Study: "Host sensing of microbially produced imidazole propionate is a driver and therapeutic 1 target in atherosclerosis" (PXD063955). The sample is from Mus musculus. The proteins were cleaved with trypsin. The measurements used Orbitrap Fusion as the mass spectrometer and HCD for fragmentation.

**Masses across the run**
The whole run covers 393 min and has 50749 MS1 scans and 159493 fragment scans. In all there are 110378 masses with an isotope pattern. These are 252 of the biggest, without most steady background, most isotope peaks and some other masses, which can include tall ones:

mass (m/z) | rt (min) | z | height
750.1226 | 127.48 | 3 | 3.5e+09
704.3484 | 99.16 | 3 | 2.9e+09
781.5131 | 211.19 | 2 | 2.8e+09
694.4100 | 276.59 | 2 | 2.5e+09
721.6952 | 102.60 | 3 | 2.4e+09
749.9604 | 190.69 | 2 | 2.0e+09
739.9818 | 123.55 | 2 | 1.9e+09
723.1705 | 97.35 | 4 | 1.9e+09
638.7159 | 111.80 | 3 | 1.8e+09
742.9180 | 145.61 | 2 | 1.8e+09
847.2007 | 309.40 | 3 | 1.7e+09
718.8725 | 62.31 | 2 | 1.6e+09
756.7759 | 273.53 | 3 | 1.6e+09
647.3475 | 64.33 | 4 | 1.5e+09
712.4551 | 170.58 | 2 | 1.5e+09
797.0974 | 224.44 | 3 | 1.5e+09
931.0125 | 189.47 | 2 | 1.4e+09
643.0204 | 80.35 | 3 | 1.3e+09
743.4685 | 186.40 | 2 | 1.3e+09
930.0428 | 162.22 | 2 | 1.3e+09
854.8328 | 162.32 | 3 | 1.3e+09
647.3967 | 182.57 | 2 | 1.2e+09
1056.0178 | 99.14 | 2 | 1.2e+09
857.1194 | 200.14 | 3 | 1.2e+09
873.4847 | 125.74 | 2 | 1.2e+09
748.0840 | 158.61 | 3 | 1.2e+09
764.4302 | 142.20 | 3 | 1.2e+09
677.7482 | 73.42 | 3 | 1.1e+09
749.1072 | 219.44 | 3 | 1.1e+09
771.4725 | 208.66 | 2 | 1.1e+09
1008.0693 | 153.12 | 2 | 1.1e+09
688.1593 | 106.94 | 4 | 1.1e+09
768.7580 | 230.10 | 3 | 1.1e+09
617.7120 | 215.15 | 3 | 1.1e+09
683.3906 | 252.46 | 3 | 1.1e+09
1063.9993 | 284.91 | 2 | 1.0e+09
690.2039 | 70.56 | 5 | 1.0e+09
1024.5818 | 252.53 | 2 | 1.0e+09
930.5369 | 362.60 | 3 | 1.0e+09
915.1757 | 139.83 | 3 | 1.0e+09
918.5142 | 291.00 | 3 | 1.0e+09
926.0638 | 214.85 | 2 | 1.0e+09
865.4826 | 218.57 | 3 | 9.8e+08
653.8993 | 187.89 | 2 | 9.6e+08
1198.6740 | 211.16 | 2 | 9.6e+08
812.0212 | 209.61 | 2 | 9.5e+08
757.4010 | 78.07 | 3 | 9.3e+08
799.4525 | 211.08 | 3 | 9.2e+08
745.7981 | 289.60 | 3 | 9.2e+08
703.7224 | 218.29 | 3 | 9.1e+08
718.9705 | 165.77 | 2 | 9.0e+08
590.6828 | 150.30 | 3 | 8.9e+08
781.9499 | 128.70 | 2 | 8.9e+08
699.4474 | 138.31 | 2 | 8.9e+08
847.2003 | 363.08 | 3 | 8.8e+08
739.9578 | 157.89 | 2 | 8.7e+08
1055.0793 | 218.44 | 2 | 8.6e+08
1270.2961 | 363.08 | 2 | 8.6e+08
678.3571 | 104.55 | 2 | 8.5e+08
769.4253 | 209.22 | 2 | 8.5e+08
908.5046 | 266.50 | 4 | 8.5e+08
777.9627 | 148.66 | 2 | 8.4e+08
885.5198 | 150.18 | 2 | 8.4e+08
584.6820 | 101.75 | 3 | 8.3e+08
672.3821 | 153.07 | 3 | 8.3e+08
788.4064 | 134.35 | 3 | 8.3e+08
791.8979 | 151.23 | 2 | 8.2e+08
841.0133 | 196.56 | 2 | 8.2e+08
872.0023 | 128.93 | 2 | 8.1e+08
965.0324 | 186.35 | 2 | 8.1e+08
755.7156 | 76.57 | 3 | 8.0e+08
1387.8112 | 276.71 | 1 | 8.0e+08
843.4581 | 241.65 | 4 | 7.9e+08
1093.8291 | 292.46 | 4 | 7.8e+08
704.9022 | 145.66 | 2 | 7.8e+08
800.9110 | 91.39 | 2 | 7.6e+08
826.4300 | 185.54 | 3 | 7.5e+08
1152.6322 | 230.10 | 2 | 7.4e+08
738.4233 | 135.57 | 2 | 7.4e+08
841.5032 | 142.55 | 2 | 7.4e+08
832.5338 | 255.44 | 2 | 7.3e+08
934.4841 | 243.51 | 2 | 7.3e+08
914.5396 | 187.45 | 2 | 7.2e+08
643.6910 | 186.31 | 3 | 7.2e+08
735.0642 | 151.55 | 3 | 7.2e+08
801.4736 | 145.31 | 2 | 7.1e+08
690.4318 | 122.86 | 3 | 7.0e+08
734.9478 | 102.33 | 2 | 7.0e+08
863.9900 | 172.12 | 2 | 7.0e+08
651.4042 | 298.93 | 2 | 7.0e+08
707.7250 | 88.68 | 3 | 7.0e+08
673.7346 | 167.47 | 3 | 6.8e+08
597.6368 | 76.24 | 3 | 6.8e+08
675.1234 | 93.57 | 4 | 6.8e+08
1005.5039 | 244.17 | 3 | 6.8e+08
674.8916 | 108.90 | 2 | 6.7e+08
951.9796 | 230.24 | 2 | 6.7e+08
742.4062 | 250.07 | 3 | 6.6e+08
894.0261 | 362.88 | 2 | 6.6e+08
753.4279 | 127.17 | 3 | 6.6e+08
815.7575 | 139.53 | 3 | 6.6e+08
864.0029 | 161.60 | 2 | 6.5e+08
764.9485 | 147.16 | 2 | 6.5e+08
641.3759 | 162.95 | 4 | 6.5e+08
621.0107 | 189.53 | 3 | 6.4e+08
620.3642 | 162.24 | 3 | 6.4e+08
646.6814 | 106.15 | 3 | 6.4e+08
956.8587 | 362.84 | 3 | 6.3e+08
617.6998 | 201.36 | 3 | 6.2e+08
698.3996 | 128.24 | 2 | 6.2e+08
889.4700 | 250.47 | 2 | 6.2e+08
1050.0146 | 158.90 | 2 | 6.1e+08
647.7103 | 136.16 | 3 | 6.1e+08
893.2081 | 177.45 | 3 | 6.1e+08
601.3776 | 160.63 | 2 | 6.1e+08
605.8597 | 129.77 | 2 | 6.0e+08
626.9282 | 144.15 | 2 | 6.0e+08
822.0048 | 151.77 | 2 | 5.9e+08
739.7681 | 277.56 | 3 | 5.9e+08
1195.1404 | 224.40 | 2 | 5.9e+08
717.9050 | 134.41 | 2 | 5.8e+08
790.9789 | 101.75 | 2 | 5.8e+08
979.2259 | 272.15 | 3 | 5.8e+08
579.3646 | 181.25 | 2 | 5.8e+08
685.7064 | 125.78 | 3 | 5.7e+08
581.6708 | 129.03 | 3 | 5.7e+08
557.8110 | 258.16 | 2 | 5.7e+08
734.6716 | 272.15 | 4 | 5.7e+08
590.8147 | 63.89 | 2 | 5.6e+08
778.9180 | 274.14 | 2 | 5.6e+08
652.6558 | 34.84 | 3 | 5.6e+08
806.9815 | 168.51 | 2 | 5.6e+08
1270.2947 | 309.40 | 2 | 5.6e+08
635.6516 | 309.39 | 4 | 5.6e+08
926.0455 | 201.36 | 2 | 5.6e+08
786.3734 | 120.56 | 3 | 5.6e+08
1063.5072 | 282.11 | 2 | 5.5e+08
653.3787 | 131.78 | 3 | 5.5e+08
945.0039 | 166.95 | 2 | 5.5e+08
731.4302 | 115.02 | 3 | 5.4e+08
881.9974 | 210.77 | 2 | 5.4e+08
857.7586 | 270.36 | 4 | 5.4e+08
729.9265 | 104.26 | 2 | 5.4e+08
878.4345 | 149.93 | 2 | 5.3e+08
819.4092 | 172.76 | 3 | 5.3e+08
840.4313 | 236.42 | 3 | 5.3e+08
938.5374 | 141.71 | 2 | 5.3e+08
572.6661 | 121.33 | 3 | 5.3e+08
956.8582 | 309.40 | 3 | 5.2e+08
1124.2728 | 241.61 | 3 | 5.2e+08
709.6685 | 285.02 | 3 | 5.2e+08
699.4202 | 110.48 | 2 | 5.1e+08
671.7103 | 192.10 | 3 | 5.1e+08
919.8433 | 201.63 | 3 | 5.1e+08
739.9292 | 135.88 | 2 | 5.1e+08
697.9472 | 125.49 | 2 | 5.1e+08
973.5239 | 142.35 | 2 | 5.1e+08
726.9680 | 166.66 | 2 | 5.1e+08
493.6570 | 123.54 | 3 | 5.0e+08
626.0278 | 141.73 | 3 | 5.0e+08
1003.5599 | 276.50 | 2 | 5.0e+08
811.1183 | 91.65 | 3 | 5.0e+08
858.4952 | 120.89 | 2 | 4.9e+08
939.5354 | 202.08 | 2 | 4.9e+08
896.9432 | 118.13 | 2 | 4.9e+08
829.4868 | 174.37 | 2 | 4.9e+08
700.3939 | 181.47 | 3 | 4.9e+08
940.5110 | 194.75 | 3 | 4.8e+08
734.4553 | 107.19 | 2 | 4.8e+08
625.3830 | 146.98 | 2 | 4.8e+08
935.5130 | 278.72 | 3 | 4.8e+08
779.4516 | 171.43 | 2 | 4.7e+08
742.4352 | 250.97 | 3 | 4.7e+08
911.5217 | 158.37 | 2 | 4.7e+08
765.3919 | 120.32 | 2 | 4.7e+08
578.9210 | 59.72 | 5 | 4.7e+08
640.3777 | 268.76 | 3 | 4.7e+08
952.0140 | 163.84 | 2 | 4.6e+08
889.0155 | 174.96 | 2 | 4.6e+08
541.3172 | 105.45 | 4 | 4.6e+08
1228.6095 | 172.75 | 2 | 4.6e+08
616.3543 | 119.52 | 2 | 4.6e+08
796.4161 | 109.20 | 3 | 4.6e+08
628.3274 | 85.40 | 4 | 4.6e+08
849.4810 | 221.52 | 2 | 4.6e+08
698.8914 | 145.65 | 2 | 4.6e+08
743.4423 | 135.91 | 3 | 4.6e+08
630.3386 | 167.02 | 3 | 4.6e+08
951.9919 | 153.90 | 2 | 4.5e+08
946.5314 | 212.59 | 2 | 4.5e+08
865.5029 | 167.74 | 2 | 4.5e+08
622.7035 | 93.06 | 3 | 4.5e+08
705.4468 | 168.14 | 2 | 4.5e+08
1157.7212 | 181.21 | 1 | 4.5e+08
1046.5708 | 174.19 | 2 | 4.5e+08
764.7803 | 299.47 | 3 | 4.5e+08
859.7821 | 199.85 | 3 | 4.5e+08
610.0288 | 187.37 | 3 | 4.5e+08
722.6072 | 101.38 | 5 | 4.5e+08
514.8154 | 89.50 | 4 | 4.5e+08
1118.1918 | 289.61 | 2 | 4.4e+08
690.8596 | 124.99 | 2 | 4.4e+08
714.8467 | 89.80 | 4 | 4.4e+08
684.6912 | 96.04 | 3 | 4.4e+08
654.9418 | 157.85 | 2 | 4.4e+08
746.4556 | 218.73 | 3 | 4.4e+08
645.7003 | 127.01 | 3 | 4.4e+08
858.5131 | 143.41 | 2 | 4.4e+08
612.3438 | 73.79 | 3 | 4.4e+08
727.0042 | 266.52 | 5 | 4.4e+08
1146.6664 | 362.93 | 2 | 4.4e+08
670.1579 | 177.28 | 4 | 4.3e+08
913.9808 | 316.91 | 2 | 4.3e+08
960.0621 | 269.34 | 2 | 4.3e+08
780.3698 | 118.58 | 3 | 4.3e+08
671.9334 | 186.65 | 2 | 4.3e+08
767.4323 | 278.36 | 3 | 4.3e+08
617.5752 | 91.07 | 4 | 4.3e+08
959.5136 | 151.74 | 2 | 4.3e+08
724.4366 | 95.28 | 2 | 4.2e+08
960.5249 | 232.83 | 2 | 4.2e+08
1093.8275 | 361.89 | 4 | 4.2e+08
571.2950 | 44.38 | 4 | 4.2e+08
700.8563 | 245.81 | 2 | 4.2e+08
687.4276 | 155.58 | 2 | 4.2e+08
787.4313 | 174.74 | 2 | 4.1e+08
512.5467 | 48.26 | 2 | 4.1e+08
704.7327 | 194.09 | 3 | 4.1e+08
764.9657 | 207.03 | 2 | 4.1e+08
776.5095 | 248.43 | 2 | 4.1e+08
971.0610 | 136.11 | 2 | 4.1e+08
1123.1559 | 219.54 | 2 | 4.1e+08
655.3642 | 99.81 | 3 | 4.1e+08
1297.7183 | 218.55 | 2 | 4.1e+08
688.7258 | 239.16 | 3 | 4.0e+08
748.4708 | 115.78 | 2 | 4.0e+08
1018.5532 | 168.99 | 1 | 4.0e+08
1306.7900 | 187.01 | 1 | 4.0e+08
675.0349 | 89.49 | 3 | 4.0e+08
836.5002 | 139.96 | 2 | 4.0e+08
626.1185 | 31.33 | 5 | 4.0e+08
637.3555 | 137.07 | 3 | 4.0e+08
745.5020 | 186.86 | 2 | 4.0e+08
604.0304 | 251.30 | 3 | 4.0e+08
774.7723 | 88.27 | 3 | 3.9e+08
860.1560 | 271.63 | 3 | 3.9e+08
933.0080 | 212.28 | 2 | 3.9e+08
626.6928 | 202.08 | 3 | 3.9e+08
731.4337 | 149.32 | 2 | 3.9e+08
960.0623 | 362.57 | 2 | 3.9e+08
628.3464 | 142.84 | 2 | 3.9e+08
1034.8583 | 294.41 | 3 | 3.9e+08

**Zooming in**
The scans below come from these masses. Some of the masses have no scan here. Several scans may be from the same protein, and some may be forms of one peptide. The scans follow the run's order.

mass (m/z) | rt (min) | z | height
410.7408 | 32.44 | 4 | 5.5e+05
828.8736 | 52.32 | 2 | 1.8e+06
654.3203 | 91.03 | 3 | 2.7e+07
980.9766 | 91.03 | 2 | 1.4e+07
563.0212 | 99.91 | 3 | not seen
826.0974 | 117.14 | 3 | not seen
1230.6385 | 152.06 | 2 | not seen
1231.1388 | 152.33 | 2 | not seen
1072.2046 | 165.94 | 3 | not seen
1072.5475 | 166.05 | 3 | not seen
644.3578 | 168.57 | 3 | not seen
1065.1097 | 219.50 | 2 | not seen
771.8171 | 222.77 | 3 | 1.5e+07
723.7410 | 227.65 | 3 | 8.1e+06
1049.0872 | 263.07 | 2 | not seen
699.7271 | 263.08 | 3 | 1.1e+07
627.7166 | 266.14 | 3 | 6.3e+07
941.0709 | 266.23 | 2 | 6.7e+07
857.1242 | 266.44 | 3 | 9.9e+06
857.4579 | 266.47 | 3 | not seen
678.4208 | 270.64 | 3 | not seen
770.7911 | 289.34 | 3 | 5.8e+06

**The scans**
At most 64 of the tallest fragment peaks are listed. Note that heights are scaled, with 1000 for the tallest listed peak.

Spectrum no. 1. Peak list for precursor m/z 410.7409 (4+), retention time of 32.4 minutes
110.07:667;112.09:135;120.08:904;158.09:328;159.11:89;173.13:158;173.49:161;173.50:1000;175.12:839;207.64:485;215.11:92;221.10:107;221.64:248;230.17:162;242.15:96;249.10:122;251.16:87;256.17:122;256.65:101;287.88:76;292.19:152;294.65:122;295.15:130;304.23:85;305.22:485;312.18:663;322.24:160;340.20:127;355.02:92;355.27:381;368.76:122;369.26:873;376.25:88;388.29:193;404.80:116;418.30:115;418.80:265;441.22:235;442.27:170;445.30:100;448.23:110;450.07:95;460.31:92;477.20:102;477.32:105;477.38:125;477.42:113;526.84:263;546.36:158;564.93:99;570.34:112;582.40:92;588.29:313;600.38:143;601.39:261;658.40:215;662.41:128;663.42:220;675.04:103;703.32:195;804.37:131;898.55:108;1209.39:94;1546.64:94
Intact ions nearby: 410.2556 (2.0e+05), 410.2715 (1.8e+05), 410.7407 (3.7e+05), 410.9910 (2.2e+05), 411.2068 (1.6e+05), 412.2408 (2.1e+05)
Assigned peaks:
- 175.12: y1
- 312.18: y2
- 441.22: y3
- 588.29: y4
- 294.65: y4^2
- 703.32: y5
- 804.37: y6
- 369.26: b1^2
- 418.80: b2^2
- 526.84: b4^2
- 158.09: y1-NH3
- 295.15: y2-NH3
- 460.31: b3-H2O^2
- 110.07: H immonium
- 112.09: R-NH3 immonium
- 120.08: F immonium
- 305.22: whole tag
Ranking:
1. (tmtpro)-K(tmtpro)VTDFEHR (99%)
From: ATP-dependent 6-phosphofructokinase, platelet type (Pfkp, Q9WUA3)

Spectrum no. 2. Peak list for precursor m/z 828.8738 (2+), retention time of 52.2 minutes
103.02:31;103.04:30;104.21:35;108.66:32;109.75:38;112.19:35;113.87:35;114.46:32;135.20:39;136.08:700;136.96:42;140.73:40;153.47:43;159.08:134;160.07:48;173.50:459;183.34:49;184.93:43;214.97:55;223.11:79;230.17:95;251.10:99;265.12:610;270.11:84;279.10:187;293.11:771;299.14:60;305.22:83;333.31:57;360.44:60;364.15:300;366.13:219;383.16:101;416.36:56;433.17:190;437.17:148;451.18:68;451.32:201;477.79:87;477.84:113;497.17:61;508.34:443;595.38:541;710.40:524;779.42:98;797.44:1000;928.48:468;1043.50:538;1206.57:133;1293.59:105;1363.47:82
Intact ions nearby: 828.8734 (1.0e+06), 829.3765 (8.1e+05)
Assigned peaks:
- 451.32: y1
- 508.34: y2
- 595.38: y3
- 710.40: y4
- 797.44: y5
- 928.48: y6
- 1043.50: y7
- 1206.57: y8
- 1293.59: y9
- 293.11: b2
- 364.15: b3
- 451.18: b4
- 779.42: y5-H2O
- 433.17: b4-H2O
- 265.12: a2
- 159.08: int AS
- 223.11: int SY-CO
- 251.10: int SY
- 279.10: int YD
- 366.13: int SYD
- 437.17: int ASYD
- 136.08: Y immonium
- 305.22: whole tag
Ranking:
1. YEASYDMSDSGK(tmtpro) (99%)
From: ATP-dependent 6-phosphofructokinase, platelet type (Pfkp, Q9WUA3)

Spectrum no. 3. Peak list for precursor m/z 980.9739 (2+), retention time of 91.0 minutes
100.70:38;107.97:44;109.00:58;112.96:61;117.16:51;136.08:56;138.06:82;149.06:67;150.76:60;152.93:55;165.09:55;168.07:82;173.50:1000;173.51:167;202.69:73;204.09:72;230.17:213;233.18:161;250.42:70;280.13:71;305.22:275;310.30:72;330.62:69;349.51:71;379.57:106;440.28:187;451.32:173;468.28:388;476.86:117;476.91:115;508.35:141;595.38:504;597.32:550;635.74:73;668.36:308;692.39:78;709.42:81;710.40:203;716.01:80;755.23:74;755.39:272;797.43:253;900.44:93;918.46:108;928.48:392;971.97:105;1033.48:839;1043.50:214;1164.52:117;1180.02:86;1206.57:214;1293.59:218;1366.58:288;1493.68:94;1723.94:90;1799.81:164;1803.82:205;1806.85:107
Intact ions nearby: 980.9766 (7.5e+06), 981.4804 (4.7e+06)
Relative to scan 2, the neutral mass is about 304.20 Da heavier. Recurring here: that scan's y2, y3, y4, y5, y6, y7, y8 and y9. Shifted by that mass: scan 2's b2 to 597.32, b3 to 668.36, b4 to 755.39.
Assigned peaks:
- 451.32: y1
- 508.35: y2
- 595.38: y3
- 710.40: y4
- 797.43: y5
- 928.48: y6
- 1043.50: y7
- 1206.57: y8
- 1293.59: y9
- 1493.68: y11
- 468.28: b1
- 597.32: b2
- 668.36: b3
- 755.39: b4
- 918.46: b5
- 1033.48: b6
- 1164.52: b7
- 1366.58: b9
- 692.39: y4-H2O
- 900.44: b5-H2O
- 440.28: a1
- 971.97: p-H2O^2
- 136.08: Y immonium
- 305.22: whole tag
Ranking:
1. (tmtpro)-YEASYDMSDSGK(tmtpro) (99%)
From: ATP-dependent 6-phosphofructokinase, platelet type (Pfkp, Q9WUA3)

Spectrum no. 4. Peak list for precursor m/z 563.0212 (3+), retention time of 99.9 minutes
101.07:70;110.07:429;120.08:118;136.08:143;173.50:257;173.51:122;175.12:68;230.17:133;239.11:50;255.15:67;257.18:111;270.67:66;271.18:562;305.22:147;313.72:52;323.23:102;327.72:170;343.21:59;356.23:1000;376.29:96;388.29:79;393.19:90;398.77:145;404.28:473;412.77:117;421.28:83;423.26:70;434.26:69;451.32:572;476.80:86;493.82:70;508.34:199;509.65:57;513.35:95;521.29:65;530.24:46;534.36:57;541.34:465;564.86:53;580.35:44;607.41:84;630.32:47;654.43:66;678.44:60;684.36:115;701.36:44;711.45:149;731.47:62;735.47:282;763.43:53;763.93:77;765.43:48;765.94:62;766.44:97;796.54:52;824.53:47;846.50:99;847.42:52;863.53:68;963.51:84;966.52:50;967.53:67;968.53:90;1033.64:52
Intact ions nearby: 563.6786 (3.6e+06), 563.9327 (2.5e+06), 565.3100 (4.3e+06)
Assigned peaks:
- 451.32: y1
- 678.44: y3
- 735.47: y4
- 863.53: y5
- 1033.64: y7
- 404.28: b1
- 541.34: b2
- 271.18: b2^2
- 654.43: b3
- 327.72: b3^2
- 711.45: b4
- 356.23: b4^2
- 824.53: b5
- 412.77: b5^2
- 476.80: b6^2
- 846.50: y5-NH3
- 376.29: a1
- 513.35: a2
- 796.54: a5
- 101.07: Q immonium
- 110.07: H immonium
- 305.22: whole tag
Ranking:
1. (tmtpro)-VHLGLQGNLK(tmtpro) (99%)
From: Eukaryotic translation initiation factor 2D (Eif2d, Q61211)

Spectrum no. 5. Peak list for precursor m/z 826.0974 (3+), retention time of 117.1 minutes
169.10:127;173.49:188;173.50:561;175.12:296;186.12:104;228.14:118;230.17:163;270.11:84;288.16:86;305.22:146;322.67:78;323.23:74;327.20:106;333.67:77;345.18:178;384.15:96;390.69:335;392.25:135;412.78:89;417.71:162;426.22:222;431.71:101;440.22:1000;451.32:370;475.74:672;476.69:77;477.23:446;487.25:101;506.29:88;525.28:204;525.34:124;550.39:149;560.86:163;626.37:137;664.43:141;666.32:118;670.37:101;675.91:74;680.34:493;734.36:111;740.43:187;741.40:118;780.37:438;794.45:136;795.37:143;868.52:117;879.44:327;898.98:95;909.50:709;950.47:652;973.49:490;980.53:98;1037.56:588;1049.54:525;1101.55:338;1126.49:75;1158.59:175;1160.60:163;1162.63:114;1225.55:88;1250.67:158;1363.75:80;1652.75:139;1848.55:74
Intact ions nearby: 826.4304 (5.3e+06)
Assigned peaks:
- 175.12: y1
- 734.36: y7
- 973.49: y10
- 487.25: y10^2
- 1101.55: y12
- 392.25: b1
- 506.29: b2
- 666.32: b3
- 780.37: b4
- 879.44: b5
- 950.47: b6
- 1049.54: b7
- 1162.63: b8
- 670.37: y7-CH4SO
- 741.40: y8-CH4SO
- 909.50: y10-CH4SO
- 980.53: y11-CH4SO
- 1037.56: y12-CH4SO
- 1250.67: y14-CH4SO
- 1363.75: y15-CH4SO
- 228.14: int VGA
- 327.20: int VIN
- 305.22: whole tag
Ranking:
1. (tmtpro)-SNC(cam)NVAVINVGAPAAGM(ox)NAAVR (99%)
From: ATP-dependent 6-phosphofructokinase, platelet type (Pfkp, Q9WUA3)

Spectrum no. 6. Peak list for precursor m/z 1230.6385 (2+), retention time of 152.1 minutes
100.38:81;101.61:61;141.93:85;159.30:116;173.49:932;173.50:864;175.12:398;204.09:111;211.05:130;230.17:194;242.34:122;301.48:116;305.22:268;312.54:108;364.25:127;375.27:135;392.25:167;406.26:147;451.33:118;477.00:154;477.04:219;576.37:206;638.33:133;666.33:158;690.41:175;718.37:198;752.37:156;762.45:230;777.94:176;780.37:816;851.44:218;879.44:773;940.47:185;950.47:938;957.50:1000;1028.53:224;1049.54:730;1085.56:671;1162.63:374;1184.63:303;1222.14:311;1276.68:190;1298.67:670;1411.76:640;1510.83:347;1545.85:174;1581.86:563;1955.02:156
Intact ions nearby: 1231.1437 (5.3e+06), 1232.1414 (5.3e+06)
Compared with scan 5, the neutral mass is about 16.01 Da lighter. Shared peaks include scan 5's b1, b3, b4, b5, b6, b7, b8 and y1. Moved by the same mass: scan 5's y7 to 718.37, y10 to 957.50, y12 to 1085.56.
Assigned peaks:
- 175.12: y1
- 718.37: y7
- 957.50: y10
- 1028.53: y11
- 1085.56: y12
- 1184.63: y13
- 1298.67: y14
- 1411.76: y15
- 1510.83: y16
- 1581.86: y17
- 1955.02: y20
- 392.25: b1
- 666.33: b3
- 780.37: b4
- 879.44: b5
- 950.47: b6
- 1049.54: b7
- 1162.63: b8
- 1276.68: b9
- 940.47: y10-NH3
- 364.25: a1
- 638.33: a3
- 752.37: a4
- 851.44: a5
- 1222.14: p-NH3^2
- 305.22: whole tag
Ranking:
1. (tmtpro)-SNC(cam)NVAVINVGAPAAGMNAAVR (99%)
From: ATP-dependent 6-phosphofructokinase, platelet type (Pfkp, Q9WUA3)

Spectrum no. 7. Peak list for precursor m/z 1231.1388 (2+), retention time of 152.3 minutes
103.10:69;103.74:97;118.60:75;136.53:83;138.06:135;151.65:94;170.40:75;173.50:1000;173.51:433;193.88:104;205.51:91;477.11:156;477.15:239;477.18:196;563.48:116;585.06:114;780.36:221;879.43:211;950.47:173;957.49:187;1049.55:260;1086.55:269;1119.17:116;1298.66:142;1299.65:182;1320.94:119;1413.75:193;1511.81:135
Assigned peaks:
- 957.49: y10
- 1299.65: y14
- 1511.81: y16
- 780.36: b4
- 879.43: b5
- 950.47: b6
- 1049.55: b7
Ranking:
1. (tmtpro)-SNC(cam)NVAVIN(deam)VGAPAAGMNAAVR (20%)
2. (tmtpro)-SNC(cam)NVAVINVGAPAAGMNAAVR via the M+1 peak (15%)
3. (tmtpro)-SNC(cam)NVAVINVGAPAAGMN(deam)AAVR (10%)
From: ATP-dependent 6-phosphofructokinase, platelet type (Pfkp, Q9WUA3), if the peptide is right

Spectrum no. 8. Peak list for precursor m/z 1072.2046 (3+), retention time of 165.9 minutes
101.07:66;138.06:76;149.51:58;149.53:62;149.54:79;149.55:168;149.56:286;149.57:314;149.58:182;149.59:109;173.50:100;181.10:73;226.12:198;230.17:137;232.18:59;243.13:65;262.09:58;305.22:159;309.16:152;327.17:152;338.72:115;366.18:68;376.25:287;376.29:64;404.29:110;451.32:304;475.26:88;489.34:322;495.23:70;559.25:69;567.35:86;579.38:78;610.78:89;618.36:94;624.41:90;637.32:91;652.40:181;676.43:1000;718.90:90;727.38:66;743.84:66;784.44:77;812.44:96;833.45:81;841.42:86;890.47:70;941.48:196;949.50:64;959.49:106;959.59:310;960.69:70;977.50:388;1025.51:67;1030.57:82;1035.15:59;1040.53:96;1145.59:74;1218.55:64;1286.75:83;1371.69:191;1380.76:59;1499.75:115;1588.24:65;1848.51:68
Assigned peaks:
- 475.26: y4
- 1030.57: y9
- 1145.59: y10
- 1371.69: y12
- 1499.75: y14
- 618.36: b5
- 833.45: b8
- 890.47: b9
- 977.50: b10
- 959.49: b10-H2O
- 949.50: a10
- 101.07: Q immonium
- 305.22: whole tag
Ranking:
1. (tmtpro)-GGAGAGGTGSPQASLEIGAPEDSQVLQQATR (90%)
From: Angiomotin-like protein 2 (Amotl2, Q8K371)

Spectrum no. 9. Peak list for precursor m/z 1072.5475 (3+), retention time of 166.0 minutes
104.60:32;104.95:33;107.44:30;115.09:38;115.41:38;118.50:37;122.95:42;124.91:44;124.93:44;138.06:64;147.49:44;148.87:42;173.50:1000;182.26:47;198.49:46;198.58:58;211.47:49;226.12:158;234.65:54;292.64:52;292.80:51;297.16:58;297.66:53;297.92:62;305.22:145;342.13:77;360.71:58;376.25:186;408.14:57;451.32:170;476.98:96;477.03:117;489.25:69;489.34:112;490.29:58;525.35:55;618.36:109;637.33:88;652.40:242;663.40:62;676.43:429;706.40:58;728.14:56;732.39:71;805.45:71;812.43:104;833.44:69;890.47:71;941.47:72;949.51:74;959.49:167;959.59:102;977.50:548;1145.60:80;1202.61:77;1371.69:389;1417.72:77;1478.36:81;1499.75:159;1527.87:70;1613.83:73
Assigned peaks:
- 1145.60: y10
- 1371.69: y12
- 1499.75: y14
- 490.29: b3
- 618.36: b5
- 732.39: b7
- 833.44: b8
- 890.47: b9
- 977.50: b10
- 1202.61: b12
- 959.49: b10-H2O
- 805.45: a8
- 949.51: a10
- 226.12: int GAP
- 297.16: int PQA
- 342.13: int PED
- 305.22: whole tag
Ranking:
1. (tmtpro)-GGAGAGGTGSPQASLEIGAPEDSQVLQQATR via the M+1 peak (90%)
From: Angiomotin-like protein 2 (Amotl2, Q8K371)

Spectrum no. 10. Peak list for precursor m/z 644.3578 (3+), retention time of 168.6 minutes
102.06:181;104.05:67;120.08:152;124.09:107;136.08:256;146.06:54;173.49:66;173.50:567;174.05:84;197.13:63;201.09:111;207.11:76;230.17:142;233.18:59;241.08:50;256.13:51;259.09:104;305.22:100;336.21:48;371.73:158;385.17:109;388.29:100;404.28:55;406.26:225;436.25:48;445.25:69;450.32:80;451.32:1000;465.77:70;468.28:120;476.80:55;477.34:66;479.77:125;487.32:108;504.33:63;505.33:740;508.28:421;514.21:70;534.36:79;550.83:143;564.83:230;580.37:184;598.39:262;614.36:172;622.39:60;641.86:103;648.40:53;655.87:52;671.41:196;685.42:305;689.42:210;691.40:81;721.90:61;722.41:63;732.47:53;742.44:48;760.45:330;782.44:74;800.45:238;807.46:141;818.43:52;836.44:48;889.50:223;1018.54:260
Assigned peaks:
- 451.32: y1
- 598.39: y2
- 685.42: y3
- 800.45: y4
- 406.26: b1
- 505.33: b2
- 689.42: b4
- 760.45: b5
- 889.50: b6
- 1018.54: b7
- 782.44: y4-H2O
- 487.32: b2-H2O
- 671.41: b4-H2O
- 742.44: b5-H2O
- 477.34: a2
- 197.13: int VP
- 201.09: int AE
- 241.08: int EE-H2O
- 256.13: int PSA
- 259.09: int EE
- 385.17: int PSAE
- 514.21: int PSAEE
- 102.06: E immonium
- 120.08: F immonium
- 305.22: whole tag
Ranking:
1. (tmtpro)-TVPSAEELDSFK(tmtpro) (99%)
From: Nucleolar and spindle-associated protein 1 (Nusap1, Q9ERH4)

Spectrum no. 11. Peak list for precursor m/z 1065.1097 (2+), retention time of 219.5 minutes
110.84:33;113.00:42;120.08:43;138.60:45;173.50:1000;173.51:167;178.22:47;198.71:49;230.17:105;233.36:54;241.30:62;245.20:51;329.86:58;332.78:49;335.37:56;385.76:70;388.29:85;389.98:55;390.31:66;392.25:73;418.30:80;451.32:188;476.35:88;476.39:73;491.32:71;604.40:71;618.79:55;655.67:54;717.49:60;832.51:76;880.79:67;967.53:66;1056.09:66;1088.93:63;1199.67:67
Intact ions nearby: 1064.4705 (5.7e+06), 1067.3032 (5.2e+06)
Assigned peaks:
- 451.32: y1
- 967.53: y6
- 392.25: b1
- 491.32: b2
- 604.40: b3
- 717.49: b4
- 832.51: b5
- 1056.09: p-NH3^2
Ranking:
1. (tmtpro)-SVLLDLTDSNVESK(tmtpro) via the M+1 peak (99%)
From: CD109 antigen (Cd109, Q8R422)

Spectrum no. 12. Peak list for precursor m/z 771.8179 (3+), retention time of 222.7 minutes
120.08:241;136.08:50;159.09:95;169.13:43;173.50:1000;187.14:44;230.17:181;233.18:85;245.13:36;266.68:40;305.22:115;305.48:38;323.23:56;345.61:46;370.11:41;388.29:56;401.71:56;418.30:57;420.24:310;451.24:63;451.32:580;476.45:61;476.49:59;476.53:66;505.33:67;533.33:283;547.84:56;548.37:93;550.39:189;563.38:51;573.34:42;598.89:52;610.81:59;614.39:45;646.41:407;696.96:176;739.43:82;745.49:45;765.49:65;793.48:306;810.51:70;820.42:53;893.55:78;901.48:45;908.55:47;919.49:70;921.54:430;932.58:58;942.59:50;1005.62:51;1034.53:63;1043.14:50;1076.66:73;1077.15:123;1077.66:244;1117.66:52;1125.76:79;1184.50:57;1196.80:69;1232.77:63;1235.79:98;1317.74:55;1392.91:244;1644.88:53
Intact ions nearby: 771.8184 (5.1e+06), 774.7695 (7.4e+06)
Assigned peaks:
- 451.32: y1
- 1125.76: y4
- 563.38: y4^2
- 1196.80: y5
- 598.89: y5^2
- 1392.91: y7
- 696.96: y7^2
- 420.24: b1
- 533.33: b2
- 646.41: b3
- 793.48: b4
- 921.54: b5
- 1117.66: b7
- 1317.74: b9
- 505.33: a2
- 765.49: a4
- 893.55: a5
- 942.59: int PVAELK(tmtpro)
- 120.08: F immonium
- 305.22: whole tag
Ranking:
1. (tmtpro)-DLLFQPVAELK(tmtpro)K(tmtpro) (99%)
From: ATP-dependent 6-phosphofructokinase, platelet type (Pfkp, Q9WUA3)

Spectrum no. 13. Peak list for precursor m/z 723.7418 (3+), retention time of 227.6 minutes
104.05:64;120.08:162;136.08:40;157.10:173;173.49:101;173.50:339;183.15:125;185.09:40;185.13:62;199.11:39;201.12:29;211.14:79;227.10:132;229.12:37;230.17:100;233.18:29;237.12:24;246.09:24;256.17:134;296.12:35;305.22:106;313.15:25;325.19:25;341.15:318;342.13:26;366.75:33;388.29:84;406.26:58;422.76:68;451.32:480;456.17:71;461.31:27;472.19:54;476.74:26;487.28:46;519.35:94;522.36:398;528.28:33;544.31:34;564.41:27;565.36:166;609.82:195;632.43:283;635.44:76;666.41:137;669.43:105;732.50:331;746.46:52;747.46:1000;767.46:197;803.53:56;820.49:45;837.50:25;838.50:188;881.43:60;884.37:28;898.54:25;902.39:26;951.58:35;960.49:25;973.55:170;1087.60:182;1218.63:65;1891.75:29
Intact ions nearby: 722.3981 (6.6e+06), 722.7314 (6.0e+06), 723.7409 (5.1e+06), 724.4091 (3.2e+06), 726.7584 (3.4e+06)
Assigned peaks:
- 451.32: y1
- 565.36: y2
- 666.41: y3
- 767.46: y4
- 838.50: y5
- 951.58: y6
- 406.26: b1
- 519.35: b2
- 632.43: b3
- 747.46: b4
- 973.55: b6
- 1087.60: b7
- 1218.63: b8
- 820.49: y5-H2O
- 185.13: int LA
- 199.11: int PE-CO
- 201.12: int ID-CO
- 227.10: int PE
- 229.12: int ID
- 246.09: int NM
- 341.15: int PEN
- 342.13: int DPE
- 456.17: int DPEN
- 472.19: int PENM
- 104.05: M immonium
- 305.22: whole tag
Ranking:
1. (tmtpro)-TLIDPENMLATTNK(tmtpro) (99%)
From: Serine/threonine-protein phosphatase 4 regulatory subunit 3B (Ppp4r3b, Q922R5)

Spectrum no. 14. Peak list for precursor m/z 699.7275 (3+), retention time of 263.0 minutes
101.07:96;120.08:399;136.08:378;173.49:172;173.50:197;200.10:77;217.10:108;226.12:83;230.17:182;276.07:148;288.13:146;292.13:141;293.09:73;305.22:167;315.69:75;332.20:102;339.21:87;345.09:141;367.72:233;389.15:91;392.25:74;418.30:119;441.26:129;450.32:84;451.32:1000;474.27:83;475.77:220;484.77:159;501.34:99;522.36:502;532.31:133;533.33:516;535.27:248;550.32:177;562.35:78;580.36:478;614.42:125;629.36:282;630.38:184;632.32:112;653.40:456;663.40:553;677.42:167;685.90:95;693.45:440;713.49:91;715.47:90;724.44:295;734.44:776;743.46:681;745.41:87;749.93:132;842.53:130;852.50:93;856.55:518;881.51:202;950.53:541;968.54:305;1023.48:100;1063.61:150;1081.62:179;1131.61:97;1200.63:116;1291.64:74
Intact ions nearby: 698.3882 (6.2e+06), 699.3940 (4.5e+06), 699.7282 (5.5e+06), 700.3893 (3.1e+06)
Assigned peaks:
- 451.32: y1
- 580.36: y2
- 693.45: y3
- 418.30: b1
- 533.33: b2
- 630.38: b3
- 743.46: b4
- 856.55: b5
- 1131.61: b7
- 1291.64: b8
- 562.35: y2-H2O
- 715.47: a4
- 389.15: int LC(cam)D
- 305.22: whole tag
Ranking:
1. (tmtpro)-LDPILC(cam)DC(cam)ILEK(tmtpro) (99%)
From: Eukaryotic translation initiation factor 2D (Eif2d, Q61211)
Another precursor seems to contribute: (tmtpro)-STGLAFSLYQAMAK(tmtpro) (3+, m/z 699.39): y2 522.36, b3 550.32, y3 653.40, b4 663.40, y4 724.44, b5 734.44, y5 852.50, b6 881.51, b7 968.54, b8 1081.62

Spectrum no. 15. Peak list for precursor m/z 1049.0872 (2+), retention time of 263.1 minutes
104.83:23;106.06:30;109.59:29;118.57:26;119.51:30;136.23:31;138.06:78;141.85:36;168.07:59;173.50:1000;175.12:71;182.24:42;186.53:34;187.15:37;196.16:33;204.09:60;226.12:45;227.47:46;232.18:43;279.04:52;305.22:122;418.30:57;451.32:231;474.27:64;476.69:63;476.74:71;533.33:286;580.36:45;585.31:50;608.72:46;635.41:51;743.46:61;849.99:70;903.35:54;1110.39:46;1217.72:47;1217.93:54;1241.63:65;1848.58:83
The same neutral mass as scan 14, in a different charge state and at about the same time. Recurring here: scan 14's b1, b2, b4, y1 and y2.
Assigned peaks:
- 451.32: y1
- 580.36: y2
- 1241.63: y7
- 418.30: b1
- 533.33: b2
- 743.46: b4
- 305.22: whole tag
Ranking:
1. (tmtpro)-LDPILC(cam)DC(cam)ILEK(tmtpro) (99%)
From: Eukaryotic translation initiation factor 2D (Eif2d, Q61211)

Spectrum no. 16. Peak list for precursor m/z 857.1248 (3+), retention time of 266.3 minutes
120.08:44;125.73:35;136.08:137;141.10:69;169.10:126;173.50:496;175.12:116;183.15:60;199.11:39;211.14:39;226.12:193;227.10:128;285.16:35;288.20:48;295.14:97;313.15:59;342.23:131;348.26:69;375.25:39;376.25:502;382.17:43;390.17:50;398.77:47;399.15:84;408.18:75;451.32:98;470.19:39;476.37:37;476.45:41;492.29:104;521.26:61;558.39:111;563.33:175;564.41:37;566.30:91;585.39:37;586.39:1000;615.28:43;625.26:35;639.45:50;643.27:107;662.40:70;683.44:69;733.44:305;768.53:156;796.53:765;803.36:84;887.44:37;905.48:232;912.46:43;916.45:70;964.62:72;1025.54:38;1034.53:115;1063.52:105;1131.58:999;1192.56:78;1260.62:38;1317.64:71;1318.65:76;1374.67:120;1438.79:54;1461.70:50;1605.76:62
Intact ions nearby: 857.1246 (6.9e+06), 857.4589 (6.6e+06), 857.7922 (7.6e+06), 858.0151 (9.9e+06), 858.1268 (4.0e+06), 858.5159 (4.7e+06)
Assigned peaks:
- 175.12: y1
- 288.20: y2
- 492.29: y4
- 563.33: y5
- 662.40: y6
- 733.44: y7
- 905.48: y9
- 1034.53: y10
- 1131.58: y11
- 566.30: y11^2
- 1260.62: y12
- 1317.64: y13
- 1374.67: y14
- 1461.70: y15
- 1605.76: y17
- 376.25: b1
- 586.39: b3
- 683.44: b4
- 796.53: b5
- 964.62: b7
- 1438.79: b13
- 348.26: a1
- 558.39: a3
- 768.53: a5
- 141.10: int PA-CO
- 169.10: int PA
- 183.15: int PL-CO
- 199.11: int EP-CO
- 211.14: int PL
- 226.12: int PAG
- 227.10: int EP
- 313.15: int PAGS
- 399.15: int PEGD
- 470.19: int PEGDA
- 120.08: F immonium
- 1318.65: y13 M+1
Ranking:
1. (tmtpro)-APLPLPAGSSGGEPEGDAVAGFLR (99%)
From: N-lysine methyltransferase SETD6 (Setd6, Q9CWY3)

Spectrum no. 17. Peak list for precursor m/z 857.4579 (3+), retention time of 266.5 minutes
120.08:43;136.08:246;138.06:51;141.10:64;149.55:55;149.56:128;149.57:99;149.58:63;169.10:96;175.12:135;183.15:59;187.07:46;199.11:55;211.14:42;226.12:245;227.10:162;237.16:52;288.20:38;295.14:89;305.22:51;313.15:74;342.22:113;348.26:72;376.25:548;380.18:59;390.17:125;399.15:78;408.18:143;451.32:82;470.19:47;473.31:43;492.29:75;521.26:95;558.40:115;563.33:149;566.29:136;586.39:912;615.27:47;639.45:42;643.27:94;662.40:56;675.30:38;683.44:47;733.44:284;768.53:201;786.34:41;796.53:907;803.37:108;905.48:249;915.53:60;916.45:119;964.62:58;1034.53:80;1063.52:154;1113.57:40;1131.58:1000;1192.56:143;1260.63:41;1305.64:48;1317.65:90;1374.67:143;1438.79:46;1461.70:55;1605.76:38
Assigned peaks:
- 175.12: y1
- 288.20: y2
- 492.29: y4
- 563.33: y5
- 662.40: y6
- 733.44: y7
- 905.48: y9
- 1034.53: y10
- 1131.58: y11
- 566.29: y11^2
- 1260.63: y12
- 1317.65: y13
- 1374.67: y14
- 1461.70: y15
- 1605.76: y17
- 376.25: b1
- 473.31: b2
- 586.39: b3
- 683.44: b4
- 796.53: b5
- 964.62: b7
- 1438.79: b13
- 1113.57: y11-H2O
- 348.26: a1
- 558.40: a3
- 768.53: a5
- 141.10: int PA-CO
- 169.10: int PA
- 183.15: int PL-CO
- 187.07: int GE
- 199.11: int EP-CO
- 211.14: int PL
- 226.12: int PAG
- 227.10: int EP
- 313.15: int PAGS
- 399.15: int PEGD
- 470.19: int PEGDA
- 120.08: F immonium
- 305.22: whole tag
Ranking:
1. (tmtpro)-APLPLPAGSSGGEPEGDAVAGFLR via the M+1 peak (99%)
From: N-lysine methyltransferase SETD6 (Setd6, Q9CWY3)

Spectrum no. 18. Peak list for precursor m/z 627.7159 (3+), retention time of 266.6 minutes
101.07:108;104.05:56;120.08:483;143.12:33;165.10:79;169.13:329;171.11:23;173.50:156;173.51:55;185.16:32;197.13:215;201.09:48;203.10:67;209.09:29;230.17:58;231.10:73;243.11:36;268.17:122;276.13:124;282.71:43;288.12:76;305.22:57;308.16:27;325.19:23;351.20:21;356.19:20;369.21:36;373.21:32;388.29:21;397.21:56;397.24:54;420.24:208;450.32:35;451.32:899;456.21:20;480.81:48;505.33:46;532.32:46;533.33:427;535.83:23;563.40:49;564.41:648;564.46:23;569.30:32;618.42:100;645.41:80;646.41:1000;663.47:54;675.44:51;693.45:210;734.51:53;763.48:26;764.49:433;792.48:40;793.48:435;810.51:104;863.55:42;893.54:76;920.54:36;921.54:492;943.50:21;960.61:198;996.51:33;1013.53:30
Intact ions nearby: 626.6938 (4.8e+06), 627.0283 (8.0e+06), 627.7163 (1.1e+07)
Against scan 12, this peptide measures about 432.31 Da lighter. Recurring here: scan 12's b1, b2, b3, b4, b5 and y1. Shifted by that mass, divided by the ion's charge: that scan's y4 to 693.45 (y3 here), y5 to 764.49 (y4 here), y7 to 960.61 (y6 here), y7^2 to 480.81 (y6^2 here).
Assigned peaks:
- 451.32: y1
- 564.41: y2
- 282.71: y2^2
- 693.45: y3
- 764.49: y4
- 863.55: y5
- 960.61: y6
- 480.81: y6^2
- 420.24: b1
- 533.33: b2
- 646.41: b3
- 793.48: b4
- 921.54: b5
- 675.44: y3-H2O
- 535.83: y7-H2O^2
- 505.33: a2
- 618.42: a3
- 893.54: a5
- 143.12: int VA-CO
- 169.13: int PV-CO
- 171.11: int VA
- 197.13: int PV
- 201.09: int AE
- 268.17: int PVA
- 276.13: int FQ
- 325.19: int QPV
- 397.21: int PVAE
- 101.07: Q immonium
- 120.08: F immonium
- 305.22: whole tag
Ranking:
1. (tmtpro)-DLLFQPVAELK(tmtpro) (99%)
From: ATP-dependent 6-phosphofructokinase, platelet type (Pfkp, Q9WUA3)

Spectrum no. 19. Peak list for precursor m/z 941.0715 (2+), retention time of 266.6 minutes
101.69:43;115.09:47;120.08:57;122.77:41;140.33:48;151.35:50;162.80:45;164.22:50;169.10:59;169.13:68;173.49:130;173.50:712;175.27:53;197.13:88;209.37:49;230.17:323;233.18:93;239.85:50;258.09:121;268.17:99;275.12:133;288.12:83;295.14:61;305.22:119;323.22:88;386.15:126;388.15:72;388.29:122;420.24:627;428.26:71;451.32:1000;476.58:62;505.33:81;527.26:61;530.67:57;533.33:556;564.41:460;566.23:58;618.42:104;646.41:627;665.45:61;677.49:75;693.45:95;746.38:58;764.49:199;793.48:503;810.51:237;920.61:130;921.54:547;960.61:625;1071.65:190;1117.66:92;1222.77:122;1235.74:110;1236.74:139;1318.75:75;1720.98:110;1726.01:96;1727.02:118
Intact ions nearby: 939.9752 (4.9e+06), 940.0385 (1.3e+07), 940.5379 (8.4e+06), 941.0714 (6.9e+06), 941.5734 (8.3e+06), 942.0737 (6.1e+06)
The same neutral mass as scan 18, at another charge and at about the same time. The peaks in common include that scan's b3, b4, b5, y1, y2, y3, y4 and y6.
Assigned peaks:
- 451.32: y1
- 564.41: y2
- 693.45: y3
- 764.49: y4
- 960.61: y6
- 1235.74: y8
- 420.24: b1
- 533.33: b2
- 646.41: b3
- 793.48: b4
- 921.54: b5
- 1117.66: b7
- 1071.65: y7-NH3
- 505.33: a2
- 618.42: a3
- 169.13: int PV-CO
- 197.13: int PV
- 268.17: int PVA
- 120.08: F immonium
- 305.22: whole tag
- 1236.74: y8 M+1
Ranking:
1. (tmtpro)-DLLFQPVAELK(tmtpro) (99%)
From: ATP-dependent 6-phosphofructokinase, platelet type (Pfkp, Q9WUA3)

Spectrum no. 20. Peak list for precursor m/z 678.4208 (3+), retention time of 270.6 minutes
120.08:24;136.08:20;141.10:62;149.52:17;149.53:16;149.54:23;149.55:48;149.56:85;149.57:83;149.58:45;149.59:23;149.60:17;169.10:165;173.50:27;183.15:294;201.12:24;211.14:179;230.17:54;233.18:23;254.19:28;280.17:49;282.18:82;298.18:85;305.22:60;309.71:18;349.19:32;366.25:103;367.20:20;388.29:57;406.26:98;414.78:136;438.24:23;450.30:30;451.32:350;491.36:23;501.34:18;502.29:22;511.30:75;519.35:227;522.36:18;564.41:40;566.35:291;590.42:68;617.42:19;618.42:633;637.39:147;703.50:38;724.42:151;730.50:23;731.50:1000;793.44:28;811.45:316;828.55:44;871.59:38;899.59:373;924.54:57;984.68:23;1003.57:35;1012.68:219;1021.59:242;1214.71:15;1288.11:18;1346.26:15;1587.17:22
Assigned peaks:
- 451.32: y1
- 566.35: y2
- 637.39: y3
- 724.42: y4
- 811.45: y5
- 924.54: y6
- 1021.59: y7
- 511.30: y7^2
- 406.26: b1
- 519.35: b2
- 618.42: b3
- 731.50: b4
- 828.55: b5
- 899.59: b6
- 1012.68: b7
- 793.44: y5-H2O
- 1003.57: y7-H2O
- 502.29: y7-H2O^2
- 501.34: b2-H2O
- 491.36: a2
- 590.42: a3
- 703.50: a4
- 871.59: a6
- 984.68: a7
- 141.10: int PA-CO
- 169.10: int PA
- 183.15: int LP-CO
- 201.12: int LS
- 211.14: int LP
- 280.17: int PLS-H2O
- 282.18: int LPA
- 298.18: int PLS
- 305.22: whole tag
Ranking:
1. (tmtpro)-TLVLPALPLSSADK(tmtpro) (99%)
From: CD109 antigen (Cd109, Q8R422)

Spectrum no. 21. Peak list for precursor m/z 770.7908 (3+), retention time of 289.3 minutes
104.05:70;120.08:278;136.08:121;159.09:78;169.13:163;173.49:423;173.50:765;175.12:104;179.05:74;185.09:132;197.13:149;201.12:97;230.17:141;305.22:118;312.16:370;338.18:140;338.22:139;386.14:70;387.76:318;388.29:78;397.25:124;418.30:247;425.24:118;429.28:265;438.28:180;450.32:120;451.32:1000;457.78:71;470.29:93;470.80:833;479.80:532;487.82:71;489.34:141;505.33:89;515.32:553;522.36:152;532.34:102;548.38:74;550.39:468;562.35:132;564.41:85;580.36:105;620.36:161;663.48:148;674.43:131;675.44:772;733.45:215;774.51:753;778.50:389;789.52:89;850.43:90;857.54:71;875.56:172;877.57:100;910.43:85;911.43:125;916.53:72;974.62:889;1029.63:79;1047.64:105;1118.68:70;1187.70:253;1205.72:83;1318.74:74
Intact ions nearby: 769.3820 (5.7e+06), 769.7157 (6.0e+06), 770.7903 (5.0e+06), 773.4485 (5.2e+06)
Assigned peaks:
- 451.32: y1
- 550.39: y2
- 663.48: y3
- 778.50: y4
- 877.57: y5
- 974.62: y6
- 487.82: y6^2
- 418.30: b1
- 505.33: b2
- 562.35: b3
- 675.44: b4
- 774.51: b5
- 875.56: b6
- 1047.64: b8
- 1118.68: b9
- 1205.72: b10
- 857.54: b6-H2O
- 1029.63: b8-H2O
- 1187.70: b10-H2O
- 1318.74: b11-H2O
- 169.13: int PV-CO
- 197.13: int PV
- 201.12: int VT
- 312.16: int PVD
- 425.24: int PVDI
- 104.05: M immonium
- 305.22: whole tag
Ranking:
1. (tmtpro)-ISGLVTTAASMPVDIVK(tmtpro) (99%)
From: Mitochondrial 2-oxoglutarate/malate carrier protein (Slc25a11, Q9CR62)

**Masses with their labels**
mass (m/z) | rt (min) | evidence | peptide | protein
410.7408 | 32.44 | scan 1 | (tmtpro)-K(tmtpro)VTDFEHR | Pfkp
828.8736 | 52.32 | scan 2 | YEASYDMSDSGK(tmtpro) | Pfkp
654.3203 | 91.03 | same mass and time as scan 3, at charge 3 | (tmtpro)-YEASYDMSDSGK(tmtpro) | Pfkp
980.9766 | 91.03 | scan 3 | (tmtpro)-YEASYDMSDSGK(tmtpro) | Pfkp
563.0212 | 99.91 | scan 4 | (tmtpro)-VHLGLQGNLK(tmtpro) | Eif2d
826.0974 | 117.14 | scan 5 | (tmtpro)-SNC(cam)NVAVINVGAPAAGM(ox)NAAVR | Pfkp
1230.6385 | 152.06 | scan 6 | (tmtpro)-SNC(cam)NVAVINVGAPAAGMNAAVR | Pfkp
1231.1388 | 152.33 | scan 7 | (tmtpro)-SNC(cam)NVAVIN(deam)VGAPAAGMNAAVR (only a guess) | Pfkp, if the peptide is right
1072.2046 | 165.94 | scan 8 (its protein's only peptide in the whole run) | (tmtpro)-GGAGAGGTGSPQASLEIGAPEDSQVLQQATR | Amotl2 (rests on one peptide)
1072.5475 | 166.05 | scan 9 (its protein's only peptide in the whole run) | (tmtpro)-GGAGAGGTGSPQASLEIGAPEDSQVLQQATR via the M+1 peak | Amotl2 (rests on one peptide)
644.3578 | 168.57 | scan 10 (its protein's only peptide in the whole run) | (tmtpro)-TVPSAEELDSFK(tmtpro) | Nusap1 (rests on one peptide)
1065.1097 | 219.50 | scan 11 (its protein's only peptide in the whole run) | (tmtpro)-SVLLDLTDSNVESK(tmtpro) via the M+1 peak | Cd109 (rests on one peptide)
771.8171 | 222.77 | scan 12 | (tmtpro)-DLLFQPVAELK(tmtpro)K(tmtpro) | Pfkp
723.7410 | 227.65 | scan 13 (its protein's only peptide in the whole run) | (tmtpro)-TLIDPENMLATTNK(tmtpro) | Ppp4r3b (rests on one peptide)
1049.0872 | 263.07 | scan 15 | (tmtpro)-LDPILC(cam)DC(cam)ILEK(tmtpro) | Eif2d
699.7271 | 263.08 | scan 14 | (tmtpro)-LDPILC(cam)DC(cam)ILEK(tmtpro) | Eif2d
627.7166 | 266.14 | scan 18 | (tmtpro)-DLLFQPVAELK(tmtpro) | Pfkp
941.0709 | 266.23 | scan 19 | (tmtpro)-DLLFQPVAELK(tmtpro) | Pfkp
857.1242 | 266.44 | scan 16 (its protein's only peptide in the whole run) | (tmtpro)-APLPLPAGSSGGEPEGDAVAGFLR | Setd6 (rests on one peptide)
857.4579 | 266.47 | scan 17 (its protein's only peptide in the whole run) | (tmtpro)-APLPLPAGSSGGEPEGDAVAGFLR via the M+1 peak | Setd6 (rests on one peptide)
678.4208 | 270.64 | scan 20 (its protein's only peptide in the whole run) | (tmtpro)-TLVLPALPLSSADK(tmtpro) | Cd109 (rests on one peptide)
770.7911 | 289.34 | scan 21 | (tmtpro)-ISGLVTTAASMPVDIVK(tmtpro) | Slc25a11

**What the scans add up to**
- Scans 1, 2, 3, 5, 6, 12, 18 and 19: 5 peptides of ATP-dependent 6-phosphofructokinase, platelet type (Pfkp, Q9WUA3). These scans cover residues 408-429, 725-743 and 763-774 of its 784 residues. Scan 7 may belong here too.
- Scans 4, 14 and 15: 2 peptides of Eukaryotic translation initiation factor 2D (Eif2d, Q61211). These scans cover residues 201-210 and 422-433 of its 570 residues.
- Scans 11 and 20: 2 peptides of CD109 antigen (Cd109, Q8R422). These scans cover residues 86-99 and 865-878 of its 1442 residues.